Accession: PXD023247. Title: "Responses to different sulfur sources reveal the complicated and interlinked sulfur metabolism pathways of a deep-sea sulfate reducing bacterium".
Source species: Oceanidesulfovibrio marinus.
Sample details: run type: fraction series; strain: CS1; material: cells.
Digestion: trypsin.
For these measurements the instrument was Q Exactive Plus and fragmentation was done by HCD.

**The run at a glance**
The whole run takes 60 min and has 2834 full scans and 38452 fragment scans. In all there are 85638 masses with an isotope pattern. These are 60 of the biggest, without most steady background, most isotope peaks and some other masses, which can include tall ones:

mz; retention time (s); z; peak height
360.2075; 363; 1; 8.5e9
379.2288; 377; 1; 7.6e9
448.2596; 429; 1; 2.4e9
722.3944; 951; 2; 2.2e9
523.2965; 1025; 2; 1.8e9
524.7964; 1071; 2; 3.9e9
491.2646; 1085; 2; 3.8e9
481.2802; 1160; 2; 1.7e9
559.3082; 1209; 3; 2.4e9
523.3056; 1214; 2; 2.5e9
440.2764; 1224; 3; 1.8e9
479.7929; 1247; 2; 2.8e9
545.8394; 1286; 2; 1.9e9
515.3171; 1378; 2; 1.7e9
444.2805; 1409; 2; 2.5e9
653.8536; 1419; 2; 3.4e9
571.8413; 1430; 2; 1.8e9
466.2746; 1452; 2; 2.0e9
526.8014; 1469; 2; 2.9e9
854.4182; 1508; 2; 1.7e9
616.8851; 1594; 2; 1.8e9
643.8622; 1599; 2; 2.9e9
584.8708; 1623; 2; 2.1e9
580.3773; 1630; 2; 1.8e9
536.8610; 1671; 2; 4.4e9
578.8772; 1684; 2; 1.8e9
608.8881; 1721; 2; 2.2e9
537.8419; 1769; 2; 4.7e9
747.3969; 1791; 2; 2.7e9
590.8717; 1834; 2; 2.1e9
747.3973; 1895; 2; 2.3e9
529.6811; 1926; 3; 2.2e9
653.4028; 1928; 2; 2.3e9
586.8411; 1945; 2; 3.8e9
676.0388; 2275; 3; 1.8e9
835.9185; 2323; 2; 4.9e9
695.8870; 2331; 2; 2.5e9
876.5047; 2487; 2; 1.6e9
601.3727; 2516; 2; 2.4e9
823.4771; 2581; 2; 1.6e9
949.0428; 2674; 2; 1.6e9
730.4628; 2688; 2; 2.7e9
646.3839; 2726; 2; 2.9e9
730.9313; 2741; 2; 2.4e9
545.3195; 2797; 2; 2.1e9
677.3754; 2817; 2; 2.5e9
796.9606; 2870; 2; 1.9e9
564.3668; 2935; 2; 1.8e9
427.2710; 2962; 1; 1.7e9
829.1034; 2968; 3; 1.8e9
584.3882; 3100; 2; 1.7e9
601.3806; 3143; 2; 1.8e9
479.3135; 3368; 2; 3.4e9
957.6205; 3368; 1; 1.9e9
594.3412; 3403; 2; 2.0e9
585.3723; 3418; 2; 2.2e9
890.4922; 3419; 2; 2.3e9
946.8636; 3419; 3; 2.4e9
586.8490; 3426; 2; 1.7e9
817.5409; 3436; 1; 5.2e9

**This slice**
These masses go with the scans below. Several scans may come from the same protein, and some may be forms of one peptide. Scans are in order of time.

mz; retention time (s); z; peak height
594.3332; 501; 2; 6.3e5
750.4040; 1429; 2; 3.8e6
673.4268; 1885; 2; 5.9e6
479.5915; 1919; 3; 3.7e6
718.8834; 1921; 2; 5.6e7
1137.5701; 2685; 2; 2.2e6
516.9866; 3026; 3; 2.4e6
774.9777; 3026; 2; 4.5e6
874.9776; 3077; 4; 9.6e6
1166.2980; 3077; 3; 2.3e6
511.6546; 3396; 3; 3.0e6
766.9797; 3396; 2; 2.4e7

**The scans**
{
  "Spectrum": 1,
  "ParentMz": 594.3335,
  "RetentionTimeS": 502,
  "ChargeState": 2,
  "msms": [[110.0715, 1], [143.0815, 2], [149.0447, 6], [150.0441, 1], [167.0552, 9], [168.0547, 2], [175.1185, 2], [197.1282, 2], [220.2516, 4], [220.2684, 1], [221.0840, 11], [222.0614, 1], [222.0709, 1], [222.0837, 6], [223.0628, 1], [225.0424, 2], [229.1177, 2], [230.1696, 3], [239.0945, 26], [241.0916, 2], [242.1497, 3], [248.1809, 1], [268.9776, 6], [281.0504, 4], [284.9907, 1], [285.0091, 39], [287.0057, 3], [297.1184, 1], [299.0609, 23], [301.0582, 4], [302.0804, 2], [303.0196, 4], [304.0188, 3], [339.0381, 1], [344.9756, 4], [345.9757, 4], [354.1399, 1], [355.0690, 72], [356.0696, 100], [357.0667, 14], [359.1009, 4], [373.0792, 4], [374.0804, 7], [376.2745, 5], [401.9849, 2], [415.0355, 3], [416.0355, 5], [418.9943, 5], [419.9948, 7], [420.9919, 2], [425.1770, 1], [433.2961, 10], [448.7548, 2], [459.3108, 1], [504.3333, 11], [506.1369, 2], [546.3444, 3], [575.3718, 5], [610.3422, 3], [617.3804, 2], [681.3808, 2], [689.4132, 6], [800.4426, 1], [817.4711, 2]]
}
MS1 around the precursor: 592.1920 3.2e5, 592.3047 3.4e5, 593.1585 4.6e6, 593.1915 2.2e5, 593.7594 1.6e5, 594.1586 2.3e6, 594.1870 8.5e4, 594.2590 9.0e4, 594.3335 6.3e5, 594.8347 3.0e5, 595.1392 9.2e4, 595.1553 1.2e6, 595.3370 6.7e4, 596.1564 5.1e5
Best match: AAVEQNAAGK(tmt) (probable, 90%)
Peak identities: y3 (504.33), y2 (433.30), y5 (689.41), y1 (376.27), y4 (575.37), b3 (242.15), intact tag (230.17), b2 (143.08), y6 (817.47), y6-NH3 (800.44)

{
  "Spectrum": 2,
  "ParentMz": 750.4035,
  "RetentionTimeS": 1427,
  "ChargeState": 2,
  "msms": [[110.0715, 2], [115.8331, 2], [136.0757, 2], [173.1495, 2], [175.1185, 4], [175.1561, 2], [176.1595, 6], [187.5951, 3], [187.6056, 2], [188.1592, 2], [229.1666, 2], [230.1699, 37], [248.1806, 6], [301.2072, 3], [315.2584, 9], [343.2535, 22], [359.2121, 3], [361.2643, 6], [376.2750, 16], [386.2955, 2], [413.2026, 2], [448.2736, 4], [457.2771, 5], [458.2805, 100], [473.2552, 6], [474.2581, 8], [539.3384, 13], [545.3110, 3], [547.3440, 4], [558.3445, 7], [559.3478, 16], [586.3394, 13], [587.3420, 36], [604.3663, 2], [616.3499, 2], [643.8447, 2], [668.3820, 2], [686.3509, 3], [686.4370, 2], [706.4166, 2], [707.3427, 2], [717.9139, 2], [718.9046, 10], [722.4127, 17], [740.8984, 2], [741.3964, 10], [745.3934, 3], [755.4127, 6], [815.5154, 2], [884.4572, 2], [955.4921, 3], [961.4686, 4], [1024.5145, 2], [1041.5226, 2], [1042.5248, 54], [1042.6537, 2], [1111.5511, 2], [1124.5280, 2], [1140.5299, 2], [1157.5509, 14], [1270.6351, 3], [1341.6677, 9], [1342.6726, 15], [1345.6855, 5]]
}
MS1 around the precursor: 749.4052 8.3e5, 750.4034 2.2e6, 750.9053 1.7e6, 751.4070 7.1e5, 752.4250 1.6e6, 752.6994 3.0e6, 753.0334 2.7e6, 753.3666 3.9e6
Best match: (tmt)-LN(deam)SAESEYK(tmt) (secure, 99%)
Peak identities: b2 (458.28), y7 (1042.52), intact tag (230.17), b1 (343.25), y1 (376.28), y8 (1157.55), y2 (539.34), precursor-H2O^2 (741.40), a1 (315.26), y4 (755.41), b7 (961.47), b5 (745.39), b3 (545.31), y6 (955.49), y5 (884.46), b8 (1124.53), y3 (668.38), Imm-Y (136.08), b4 (616.35), y7-H2O (1024.51), y8-NH3 (1140.53)

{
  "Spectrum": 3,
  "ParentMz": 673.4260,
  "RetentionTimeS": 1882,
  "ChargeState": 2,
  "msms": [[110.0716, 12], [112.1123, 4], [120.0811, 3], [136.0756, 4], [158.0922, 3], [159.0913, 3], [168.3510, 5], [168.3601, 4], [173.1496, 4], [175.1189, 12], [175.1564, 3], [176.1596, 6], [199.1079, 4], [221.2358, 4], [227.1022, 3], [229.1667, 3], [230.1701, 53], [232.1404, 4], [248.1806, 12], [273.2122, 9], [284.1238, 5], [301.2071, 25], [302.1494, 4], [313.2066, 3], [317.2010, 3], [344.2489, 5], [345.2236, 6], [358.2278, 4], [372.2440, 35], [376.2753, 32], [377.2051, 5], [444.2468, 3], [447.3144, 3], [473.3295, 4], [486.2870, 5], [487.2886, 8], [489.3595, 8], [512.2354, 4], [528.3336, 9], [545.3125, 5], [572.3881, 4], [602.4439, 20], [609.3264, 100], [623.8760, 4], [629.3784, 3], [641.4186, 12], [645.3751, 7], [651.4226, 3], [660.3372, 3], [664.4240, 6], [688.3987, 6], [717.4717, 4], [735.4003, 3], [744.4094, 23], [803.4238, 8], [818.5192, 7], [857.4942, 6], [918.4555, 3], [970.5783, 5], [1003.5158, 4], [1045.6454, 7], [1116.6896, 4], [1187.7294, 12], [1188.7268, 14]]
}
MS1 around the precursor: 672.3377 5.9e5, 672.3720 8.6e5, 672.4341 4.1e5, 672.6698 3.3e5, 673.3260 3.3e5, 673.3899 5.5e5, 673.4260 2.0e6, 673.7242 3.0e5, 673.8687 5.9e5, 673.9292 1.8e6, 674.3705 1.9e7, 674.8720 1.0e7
Best match: (tmt)-QIADSLLK(tmt) (outside chance, 30%); alternatively (tmt)-QIASDLLK(tmt) (outside chance, 10%)
Peak identities, assuming the first: intact tag (230.17), y1 (376.28), b5 (744.41), y3 (602.44), y2 (489.36), b6 (857.49), precursor-H2O^2 (664.42), b7 (970.58), b1 (358.23)

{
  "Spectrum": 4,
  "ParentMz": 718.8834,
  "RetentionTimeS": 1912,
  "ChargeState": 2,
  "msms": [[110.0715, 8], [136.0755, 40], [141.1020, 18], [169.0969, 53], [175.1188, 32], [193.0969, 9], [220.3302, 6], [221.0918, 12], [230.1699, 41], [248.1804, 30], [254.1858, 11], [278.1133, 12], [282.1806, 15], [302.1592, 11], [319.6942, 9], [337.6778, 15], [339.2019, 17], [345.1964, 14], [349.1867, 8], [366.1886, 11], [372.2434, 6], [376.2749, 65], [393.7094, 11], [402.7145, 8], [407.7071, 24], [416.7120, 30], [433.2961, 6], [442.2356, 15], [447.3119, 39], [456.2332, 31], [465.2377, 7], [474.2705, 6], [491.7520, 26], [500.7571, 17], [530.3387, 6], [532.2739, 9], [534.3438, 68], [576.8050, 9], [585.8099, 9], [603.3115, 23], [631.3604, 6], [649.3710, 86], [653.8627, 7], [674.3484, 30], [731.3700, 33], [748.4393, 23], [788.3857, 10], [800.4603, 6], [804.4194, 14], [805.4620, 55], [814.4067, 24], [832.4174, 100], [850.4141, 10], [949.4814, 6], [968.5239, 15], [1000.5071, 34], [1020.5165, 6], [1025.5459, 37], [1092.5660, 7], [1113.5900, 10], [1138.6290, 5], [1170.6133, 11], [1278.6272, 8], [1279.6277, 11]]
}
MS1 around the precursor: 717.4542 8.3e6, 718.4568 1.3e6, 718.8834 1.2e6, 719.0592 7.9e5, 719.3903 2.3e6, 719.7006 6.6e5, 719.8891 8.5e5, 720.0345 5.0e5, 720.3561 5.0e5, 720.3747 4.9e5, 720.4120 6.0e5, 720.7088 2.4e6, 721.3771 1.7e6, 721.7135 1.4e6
Best match: (tmt)-DYEAAAVALER (secure, 99%)
Peak identities: intact tag (230.17), Imm-Y (136.08), y1 (175.12), b1 (345.20), b6 (850.41), y10 (1092.57), b8 (1020.52), b7 (949.48), y8 (800.46)

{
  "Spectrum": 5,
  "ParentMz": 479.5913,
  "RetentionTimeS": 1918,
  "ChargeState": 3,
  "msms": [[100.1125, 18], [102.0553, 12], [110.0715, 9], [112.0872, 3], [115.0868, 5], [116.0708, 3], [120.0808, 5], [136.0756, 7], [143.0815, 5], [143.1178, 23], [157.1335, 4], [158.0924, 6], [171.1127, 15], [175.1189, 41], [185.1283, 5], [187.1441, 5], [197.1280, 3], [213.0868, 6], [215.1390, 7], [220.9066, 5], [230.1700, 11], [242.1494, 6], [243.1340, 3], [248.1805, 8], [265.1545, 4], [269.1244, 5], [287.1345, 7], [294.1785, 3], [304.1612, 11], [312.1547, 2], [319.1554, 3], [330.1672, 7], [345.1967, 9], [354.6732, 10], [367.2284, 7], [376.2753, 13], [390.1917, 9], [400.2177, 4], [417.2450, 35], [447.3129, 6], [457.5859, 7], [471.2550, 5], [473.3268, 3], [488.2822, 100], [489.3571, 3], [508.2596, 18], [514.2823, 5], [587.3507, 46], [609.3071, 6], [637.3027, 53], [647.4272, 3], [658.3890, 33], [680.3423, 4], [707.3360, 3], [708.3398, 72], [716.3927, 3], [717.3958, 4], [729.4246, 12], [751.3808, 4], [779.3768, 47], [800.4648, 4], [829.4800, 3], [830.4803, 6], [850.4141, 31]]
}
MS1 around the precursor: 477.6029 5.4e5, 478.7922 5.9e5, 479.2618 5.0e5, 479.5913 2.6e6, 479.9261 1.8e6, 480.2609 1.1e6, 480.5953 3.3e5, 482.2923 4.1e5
The same neutral mass as scan 4, at another charge and at about the same time. The peaks in common include that scan's b1, b6, y1 and y8.
Best match: (tmt)-DYEAAAVALER (secure, 99%)
Peak identities: y4 (488.28), b4 (708.34), b3 (637.30), b5 (779.38), y5 (587.35), y1 (175.12), y3 (417.25), y6 (658.39), b6 (850.41), AV-CO internal (143.12), b2 (508.26), AV internal (171.11), y7 (729.42), Imm-E (102.06), y2 (304.16), intact tag (230.17), b1 (345.20), y2-NH3 (287.13), LE-CO internal (215.14), Imm-Y (136.08), y1-NH3 (158.09), a3 (609.31), AAV internal (242.15), AA-CO internal (115.09), AA internal (143.08), y4-NH3 (471.26), AL internal (185.13), a4 (680.34), AL-CO internal (157.13), a5 (751.38), y3-NH3 (400.22), y8 (800.46), Imm-R-NH3 (112.09), LE internal (243.13), y5^2 (294.18)

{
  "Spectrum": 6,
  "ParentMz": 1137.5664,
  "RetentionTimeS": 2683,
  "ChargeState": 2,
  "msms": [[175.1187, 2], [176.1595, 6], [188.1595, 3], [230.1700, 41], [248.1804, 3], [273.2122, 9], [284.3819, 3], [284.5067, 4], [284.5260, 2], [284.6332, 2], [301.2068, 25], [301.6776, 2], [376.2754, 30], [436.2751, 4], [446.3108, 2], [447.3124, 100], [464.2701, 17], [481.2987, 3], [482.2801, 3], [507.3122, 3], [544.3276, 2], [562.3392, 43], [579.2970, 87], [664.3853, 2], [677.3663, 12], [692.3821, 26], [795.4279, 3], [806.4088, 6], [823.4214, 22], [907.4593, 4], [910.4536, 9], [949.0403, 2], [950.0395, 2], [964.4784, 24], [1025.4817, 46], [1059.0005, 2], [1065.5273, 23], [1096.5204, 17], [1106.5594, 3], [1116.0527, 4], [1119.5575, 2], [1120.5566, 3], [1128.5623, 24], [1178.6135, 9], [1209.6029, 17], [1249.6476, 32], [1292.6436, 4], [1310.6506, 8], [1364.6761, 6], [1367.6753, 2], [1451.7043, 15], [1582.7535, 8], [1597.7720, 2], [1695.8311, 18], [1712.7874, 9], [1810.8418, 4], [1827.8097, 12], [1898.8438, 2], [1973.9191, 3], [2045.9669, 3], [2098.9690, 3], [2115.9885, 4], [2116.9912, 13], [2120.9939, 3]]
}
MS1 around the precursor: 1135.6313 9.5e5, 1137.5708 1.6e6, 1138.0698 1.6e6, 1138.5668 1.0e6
Best match: (tmt)-AYDLMSDALTGTEDDAK(tmt) (secure, 99%)
Peak identities: y2 (447.31), b3 (579.30), b7 (1025.48), y3 (562.34), intact tag (230.17), y10 (1249.65), y1 (376.28), b4 (692.38), b1 (301.21), precursor-H2O^2 (1128.56), y7 (964.48), y8 (1065.53), b5 (823.42), y14 (1695.83), b2 (464.27), b9 (1209.60), b8 (1096.52), y12 (1451.70), y4 (677.37), b15 (1827.81), a1 (273.21), y9 (1178.61), b14 (1712.79), b6 (910.45), b10 (1310.65), y13 (1582.75), y5 (806.41), y11 (1364.68), y15 (1810.84), y6 (907.46), a2 (436.28), b10-H2O (1292.64), a5 (795.43), y16 (1973.92), b11 (1367.68), a4 (664.39), b16 (1898.84), b13 (1597.77), y3-H2O (544.33)

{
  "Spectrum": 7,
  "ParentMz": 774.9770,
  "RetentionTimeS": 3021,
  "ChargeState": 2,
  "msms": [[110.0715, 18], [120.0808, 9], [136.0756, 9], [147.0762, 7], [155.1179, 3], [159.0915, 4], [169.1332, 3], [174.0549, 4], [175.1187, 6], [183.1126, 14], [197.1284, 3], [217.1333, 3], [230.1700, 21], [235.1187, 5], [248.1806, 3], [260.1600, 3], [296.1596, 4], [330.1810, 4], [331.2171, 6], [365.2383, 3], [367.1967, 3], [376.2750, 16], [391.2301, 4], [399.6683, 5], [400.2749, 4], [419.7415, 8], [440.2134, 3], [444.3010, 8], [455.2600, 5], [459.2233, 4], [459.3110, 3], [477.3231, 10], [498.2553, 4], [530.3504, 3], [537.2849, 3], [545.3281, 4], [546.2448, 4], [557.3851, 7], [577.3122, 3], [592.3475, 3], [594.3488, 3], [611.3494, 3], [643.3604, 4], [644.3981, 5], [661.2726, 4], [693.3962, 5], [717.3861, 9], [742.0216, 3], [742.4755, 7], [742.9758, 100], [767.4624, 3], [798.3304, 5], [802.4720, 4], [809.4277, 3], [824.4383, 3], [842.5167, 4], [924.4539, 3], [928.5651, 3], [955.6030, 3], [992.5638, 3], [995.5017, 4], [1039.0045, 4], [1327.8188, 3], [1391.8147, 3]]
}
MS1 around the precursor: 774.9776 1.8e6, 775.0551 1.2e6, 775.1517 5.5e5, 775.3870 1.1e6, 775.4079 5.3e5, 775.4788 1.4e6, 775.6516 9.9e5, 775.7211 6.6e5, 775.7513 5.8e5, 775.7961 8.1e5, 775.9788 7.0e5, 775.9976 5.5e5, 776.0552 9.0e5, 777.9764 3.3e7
Best match: (tmt)-TLLGEVLAM(ox)K(tmt) (favoured, 70%)
Peak identities: precursor-CH4SO^2 (742.98), intact tag (230.17), y1 (376.28), b2 (444.30), b3 (557.39), b1 (331.22), b6 (842.52), y3-CH4SO (530.35), y7 (992.56), y7-CH4SO (928.57), y2-CH4SO (459.31), y3 (594.35), b7 (955.60)

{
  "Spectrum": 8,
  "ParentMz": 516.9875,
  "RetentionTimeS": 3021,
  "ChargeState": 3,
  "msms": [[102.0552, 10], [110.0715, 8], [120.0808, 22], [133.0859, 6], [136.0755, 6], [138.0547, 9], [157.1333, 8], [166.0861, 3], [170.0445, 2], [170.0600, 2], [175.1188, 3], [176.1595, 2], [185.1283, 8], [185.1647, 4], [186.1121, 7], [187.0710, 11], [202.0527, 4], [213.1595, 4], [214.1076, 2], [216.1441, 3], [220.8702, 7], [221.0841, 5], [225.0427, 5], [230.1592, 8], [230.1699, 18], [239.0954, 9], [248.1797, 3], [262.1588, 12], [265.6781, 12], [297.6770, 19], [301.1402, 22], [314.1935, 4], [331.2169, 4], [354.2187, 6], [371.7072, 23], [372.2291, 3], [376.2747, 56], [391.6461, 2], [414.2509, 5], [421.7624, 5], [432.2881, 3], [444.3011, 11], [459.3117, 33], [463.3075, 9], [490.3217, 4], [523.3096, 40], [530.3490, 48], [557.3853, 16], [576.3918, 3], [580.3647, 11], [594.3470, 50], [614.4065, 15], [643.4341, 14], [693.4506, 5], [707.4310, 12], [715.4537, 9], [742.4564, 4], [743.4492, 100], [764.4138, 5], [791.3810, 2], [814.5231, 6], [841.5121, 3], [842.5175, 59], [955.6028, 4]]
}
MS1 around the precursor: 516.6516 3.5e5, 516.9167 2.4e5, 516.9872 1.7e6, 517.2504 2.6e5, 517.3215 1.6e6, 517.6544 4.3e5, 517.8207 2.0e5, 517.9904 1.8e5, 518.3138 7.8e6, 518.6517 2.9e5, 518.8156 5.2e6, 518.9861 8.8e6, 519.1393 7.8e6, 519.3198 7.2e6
Best match: (tmt)-TLLGEVLAM(ox)K(tmt) (secure, 99%)
Peak identities: b5 (743.45), b6 (842.52), y1 (376.27), y3 (594.35), y3-CH4SO (530.35), y2 (523.31), y2-CH4SO (459.31), y3^2 (297.68), intact tag (230.17), b3 (557.39), b4 (614.41), y4-CH4SO (643.43), y2^2 (262.16), y3-CH4SO^2 (265.68), y4 (707.43), GE internal (187.07), b2 (444.30), Imm-E (102.06), a5 (715.45), y2-CH4SO^2 (230.16), LA-CO internal (157.13), LA internal (185.13), a6 (814.52), y4^2 (354.22), b7 (955.60), VL-CO internal (185.16), b1 (331.22), VL internal (213.16)

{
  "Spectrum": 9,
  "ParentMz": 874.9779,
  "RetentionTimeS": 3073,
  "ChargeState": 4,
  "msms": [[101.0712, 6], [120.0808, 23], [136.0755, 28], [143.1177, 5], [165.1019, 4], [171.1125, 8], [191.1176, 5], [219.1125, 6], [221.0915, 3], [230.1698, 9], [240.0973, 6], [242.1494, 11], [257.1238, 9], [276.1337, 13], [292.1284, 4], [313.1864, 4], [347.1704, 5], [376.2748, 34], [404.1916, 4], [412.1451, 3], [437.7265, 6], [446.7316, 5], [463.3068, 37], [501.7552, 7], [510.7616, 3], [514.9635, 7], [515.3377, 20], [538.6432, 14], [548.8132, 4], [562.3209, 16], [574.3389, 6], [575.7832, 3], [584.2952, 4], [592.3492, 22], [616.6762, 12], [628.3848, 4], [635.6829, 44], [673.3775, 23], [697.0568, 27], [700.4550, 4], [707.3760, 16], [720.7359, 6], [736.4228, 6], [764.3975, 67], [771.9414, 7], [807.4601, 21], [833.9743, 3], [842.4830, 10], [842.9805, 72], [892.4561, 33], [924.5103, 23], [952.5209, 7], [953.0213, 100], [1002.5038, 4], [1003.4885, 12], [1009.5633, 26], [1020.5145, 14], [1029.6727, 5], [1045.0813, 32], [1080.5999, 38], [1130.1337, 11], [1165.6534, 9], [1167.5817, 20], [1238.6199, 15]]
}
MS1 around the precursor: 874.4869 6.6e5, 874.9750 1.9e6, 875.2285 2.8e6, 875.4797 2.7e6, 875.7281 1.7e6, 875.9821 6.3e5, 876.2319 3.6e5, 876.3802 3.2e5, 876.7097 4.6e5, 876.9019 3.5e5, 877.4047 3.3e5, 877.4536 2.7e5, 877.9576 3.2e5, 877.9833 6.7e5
Best match: (tmt)-SLELK(tmt)PESEAAAYGLAAVAFQQGDESK(tmt) (secure, 99%)
Peak identities: b14^2 (953.02), b12^2 (842.98), y5 (764.40), b17^2 (1080.60), y2 (463.31), y1 (376.27), y6 (892.46), b16^2 (1045.08), Imm-Y (136.08), b15^2 (1009.56), b13^2 (924.51), Imm-F (120.08), y3 (592.35), b11^2 (807.46), b5^2 (515.34), y8 (1167.58), y4 (707.38), y9 (1238.62), y7 (1020.51), FQ internal (276.13), y7-NH3 (1003.49), GLA internal (242.15), b18^2 (1130.13), intact tag (230.17), QQ internal (257.12), b19^2 (1165.65), GL internal (171.11), y7-H2O^2 (501.76), b10^2 (771.94), y6-H2O^2 (437.73), b9^2 (736.42), y3-H2O (574.34), AF internal (219.11), Imm-Q (101.07), AFQ internal (347.17), AF-CO internal (191.12), GL-CO internal (143.12), y6^2 (446.73), b5 (1029.67), FQQ internal (404.19), AYG internal (292.13), b7^2 (628.38), y8^2 (584.30), GLAA internal (313.19), y7-H2O (1002.50), y7^2 (510.76), b12-H2O^2 (833.97), y8-NH3^2 (575.78), YG internal (221.09)

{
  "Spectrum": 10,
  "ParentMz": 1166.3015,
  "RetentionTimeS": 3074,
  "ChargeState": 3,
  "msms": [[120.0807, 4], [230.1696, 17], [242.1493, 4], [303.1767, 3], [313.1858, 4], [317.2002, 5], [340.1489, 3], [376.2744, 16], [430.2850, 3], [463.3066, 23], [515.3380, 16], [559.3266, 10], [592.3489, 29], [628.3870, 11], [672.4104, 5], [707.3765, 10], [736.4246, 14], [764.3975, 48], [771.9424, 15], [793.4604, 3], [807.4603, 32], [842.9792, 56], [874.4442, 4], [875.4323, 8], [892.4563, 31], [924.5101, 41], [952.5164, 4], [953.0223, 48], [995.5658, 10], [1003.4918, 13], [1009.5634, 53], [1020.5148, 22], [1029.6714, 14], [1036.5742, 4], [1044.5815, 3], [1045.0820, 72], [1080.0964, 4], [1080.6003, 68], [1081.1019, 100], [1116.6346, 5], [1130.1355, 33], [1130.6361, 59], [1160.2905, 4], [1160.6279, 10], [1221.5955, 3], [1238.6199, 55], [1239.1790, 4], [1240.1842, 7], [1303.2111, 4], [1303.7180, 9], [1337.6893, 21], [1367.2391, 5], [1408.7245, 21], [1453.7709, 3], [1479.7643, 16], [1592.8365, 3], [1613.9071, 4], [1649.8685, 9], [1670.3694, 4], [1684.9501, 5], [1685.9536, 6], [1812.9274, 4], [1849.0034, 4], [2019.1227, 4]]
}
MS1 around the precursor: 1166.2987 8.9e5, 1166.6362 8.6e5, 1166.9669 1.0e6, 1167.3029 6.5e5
The same neutral mass as scan 9, in a different charge state and at about the same time. The peaks in common include scan 9's y1, y2, y3, y4, y5, y6, y7 and y9.
Best match: (tmt)-SLELK(tmt)PESEAAAYGLAAVAFQQGDESK(tmt) (secure, 99%)
Peak identities: b17^2 M+1 (1081.10), b16^2 (1045.08), b17^2 (1080.60), b18^2 M+1 (1130.64), b12^2 (842.98), y9 (1238.62), b15^2 (1009.56), y5 (764.40), b14^2 (953.02), b13^2 (924.51), b18^2 (1130.14), b11^2 (807.46), y6 (892.46), y3 (592.35), y2 (463.31), y7 (1020.51), y10 (1337.69), y11 (1408.72), intact tag (230.17), y1 (376.27), y12 (1479.76), b5^2 (515.34), b10^2 (771.94), b9^2 (736.42), b5 (1029.67), y7-NH3 (1003.49), b7^2 (628.39), precursor-NH3^3 (1160.63), b3 (559.33), y4 (707.38), y14 (1649.87), b21^2 M+1 (1303.72), y6-NH3 (875.43), b12 M+1 (1685.95), b4 (672.41), b1 (317.20), b12 (1684.95), b22^2 (1367.24), b21^2 (1303.21), y15 (1812.93), y6-H2O (874.44), precursor-H2O^3 (1160.29), b11 (1613.91), GLA internal (242.15), Imm-F (120.08), GLAA internal (313.19), b16-NH3^2 (1036.57), b20^2 (1239.18), y9-NH3 (1221.60), y13 (1592.84), b2 (430.29)

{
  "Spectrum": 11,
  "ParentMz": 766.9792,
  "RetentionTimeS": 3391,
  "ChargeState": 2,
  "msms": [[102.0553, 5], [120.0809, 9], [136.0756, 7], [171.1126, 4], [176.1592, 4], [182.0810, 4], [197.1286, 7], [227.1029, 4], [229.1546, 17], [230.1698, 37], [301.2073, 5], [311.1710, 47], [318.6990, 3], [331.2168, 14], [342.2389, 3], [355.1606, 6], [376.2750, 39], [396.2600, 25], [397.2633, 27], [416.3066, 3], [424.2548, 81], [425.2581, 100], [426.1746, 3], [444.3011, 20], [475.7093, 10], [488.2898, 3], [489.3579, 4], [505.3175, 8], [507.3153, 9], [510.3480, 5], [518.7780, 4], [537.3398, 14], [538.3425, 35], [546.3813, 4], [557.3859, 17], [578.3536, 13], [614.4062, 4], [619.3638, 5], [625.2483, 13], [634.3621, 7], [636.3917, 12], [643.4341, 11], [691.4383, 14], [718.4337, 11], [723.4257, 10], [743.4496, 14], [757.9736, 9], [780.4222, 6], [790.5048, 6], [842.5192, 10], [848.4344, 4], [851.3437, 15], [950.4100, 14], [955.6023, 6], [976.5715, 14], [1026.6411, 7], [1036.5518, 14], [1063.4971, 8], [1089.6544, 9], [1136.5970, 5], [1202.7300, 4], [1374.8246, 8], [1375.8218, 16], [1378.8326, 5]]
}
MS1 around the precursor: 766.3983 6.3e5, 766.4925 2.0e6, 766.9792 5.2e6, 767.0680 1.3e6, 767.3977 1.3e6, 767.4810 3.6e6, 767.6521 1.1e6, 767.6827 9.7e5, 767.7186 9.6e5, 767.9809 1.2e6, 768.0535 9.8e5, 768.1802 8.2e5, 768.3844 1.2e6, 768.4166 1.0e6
Compared with scan 8, this peptide measures about 16.00 Da lighter. Recurring here: scan 8's b1, b2, b3, b4, b5, b6, b7 and y1. Moved by the same mass: that scan's y2 to 507.32, y3 to 578.35, y4 to 691.44.
Best match: (tmt)-TLLGEVLAMK(tmt) (secure, 99%)
Peak identities: y1 (376.28), intact tag (230.17), b2 (444.30), b3 (557.39), b1 (331.22), b5 (743.45), y7 (976.57), y4 (691.44), y3 (578.35), b6 (842.52), y2 (507.32), precursor-H2O^2 (757.97), y8 (1089.65), b8 (1026.64), b7 (955.60), y5 (790.50), Imm-E (102.06), y9 (1202.73), b4 (614.41), a2 (416.31)

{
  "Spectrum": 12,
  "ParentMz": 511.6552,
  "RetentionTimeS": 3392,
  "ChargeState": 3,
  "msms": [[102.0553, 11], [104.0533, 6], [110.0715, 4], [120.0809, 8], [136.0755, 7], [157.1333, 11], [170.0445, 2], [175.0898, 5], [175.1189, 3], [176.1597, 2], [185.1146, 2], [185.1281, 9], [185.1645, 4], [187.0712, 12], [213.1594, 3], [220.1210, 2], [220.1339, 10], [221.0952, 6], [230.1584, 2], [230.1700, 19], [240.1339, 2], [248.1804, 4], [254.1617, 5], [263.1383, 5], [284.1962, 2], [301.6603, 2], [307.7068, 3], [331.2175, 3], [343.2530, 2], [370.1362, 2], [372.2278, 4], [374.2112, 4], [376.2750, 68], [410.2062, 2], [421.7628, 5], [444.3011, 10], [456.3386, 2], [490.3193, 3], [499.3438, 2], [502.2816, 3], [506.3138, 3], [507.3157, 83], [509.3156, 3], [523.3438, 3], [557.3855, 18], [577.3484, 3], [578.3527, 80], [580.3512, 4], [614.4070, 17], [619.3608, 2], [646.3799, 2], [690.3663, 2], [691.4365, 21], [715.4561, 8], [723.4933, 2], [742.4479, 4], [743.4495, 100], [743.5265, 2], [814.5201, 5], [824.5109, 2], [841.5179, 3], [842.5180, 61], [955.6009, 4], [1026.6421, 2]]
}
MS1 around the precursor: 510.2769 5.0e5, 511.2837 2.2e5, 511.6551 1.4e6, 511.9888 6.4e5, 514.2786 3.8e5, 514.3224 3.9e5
Same neutral mass as scan 11, in a different charge state and at about the same time. Shared peaks include scan 11's b5, b6, b7, b8, y1, y2, y3 and y4.
Best match: (tmt)-TLLGEVLAMK(tmt) (secure, 99%)
Peak identities: b5 (743.45), y2 (507.32), y3 (578.35), y1 (376.28), b6 (842.52), y4 (691.44), intact tag (230.17), b3 (557.39), b4 (614.41), GE internal (187.07), LA-CO internal (157.13), Imm-E (102.06), b2 (444.30), LA internal (185.13), a5 (715.46), Imm-M (104.05), a6 (814.52), y2^2 (254.16), VL-CO internal (185.16), b7 (955.60), VL internal (213.16), b1 (331.22), b8 (1026.64), LLG internal (284.20), b6-H2O (824.51)

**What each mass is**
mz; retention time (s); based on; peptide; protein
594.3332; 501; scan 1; AAVEQNAAGK(tmt); prsT
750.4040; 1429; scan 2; (tmt)-LN(deam)SAESEYK(tmt); prsT
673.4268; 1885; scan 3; (tmt)-QIADSLLK(tmt) (only a guess); prsT, if the peptide is right
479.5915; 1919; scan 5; (tmt)-DYEAAAVALER; prsT
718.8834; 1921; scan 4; (tmt)-DYEAAAVALER; prsT
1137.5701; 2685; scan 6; (tmt)-AYDLMSDALTGTEDDAK(tmt); prsT
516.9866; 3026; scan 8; (tmt)-TLLGEVLAM(ox)K(tmt); prsT
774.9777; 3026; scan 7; (tmt)-TLLGEVLAM(ox)K(tmt) (uncertain); prsT, if the peptide is right
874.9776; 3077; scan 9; (tmt)-SLELK(tmt)PESEAAAYGLAAVAFQQGDESK(tmt); prsT
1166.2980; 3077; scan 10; (tmt)-SLELK(tmt)PESEAAAYGLAAVAFQQGDESK(tmt); prsT
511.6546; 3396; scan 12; (tmt)-TLLGEVLAMK(tmt); prsT
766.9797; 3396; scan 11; (tmt)-TLLGEVLAMK(tmt); prsT

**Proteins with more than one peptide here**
- Scans 1, 2, 4, 5, 6, 8, 9, 10, 11 and 12: 6 peptides of PEP-CTERM system TPR-repeat protein PrsT (prsT, A0ABX6NBJ5). These scans cover residues 149-167, 231-257, 260-269, 356-366 and 529-545 of its 966 residues. Scans 3 and 7 may belong here too.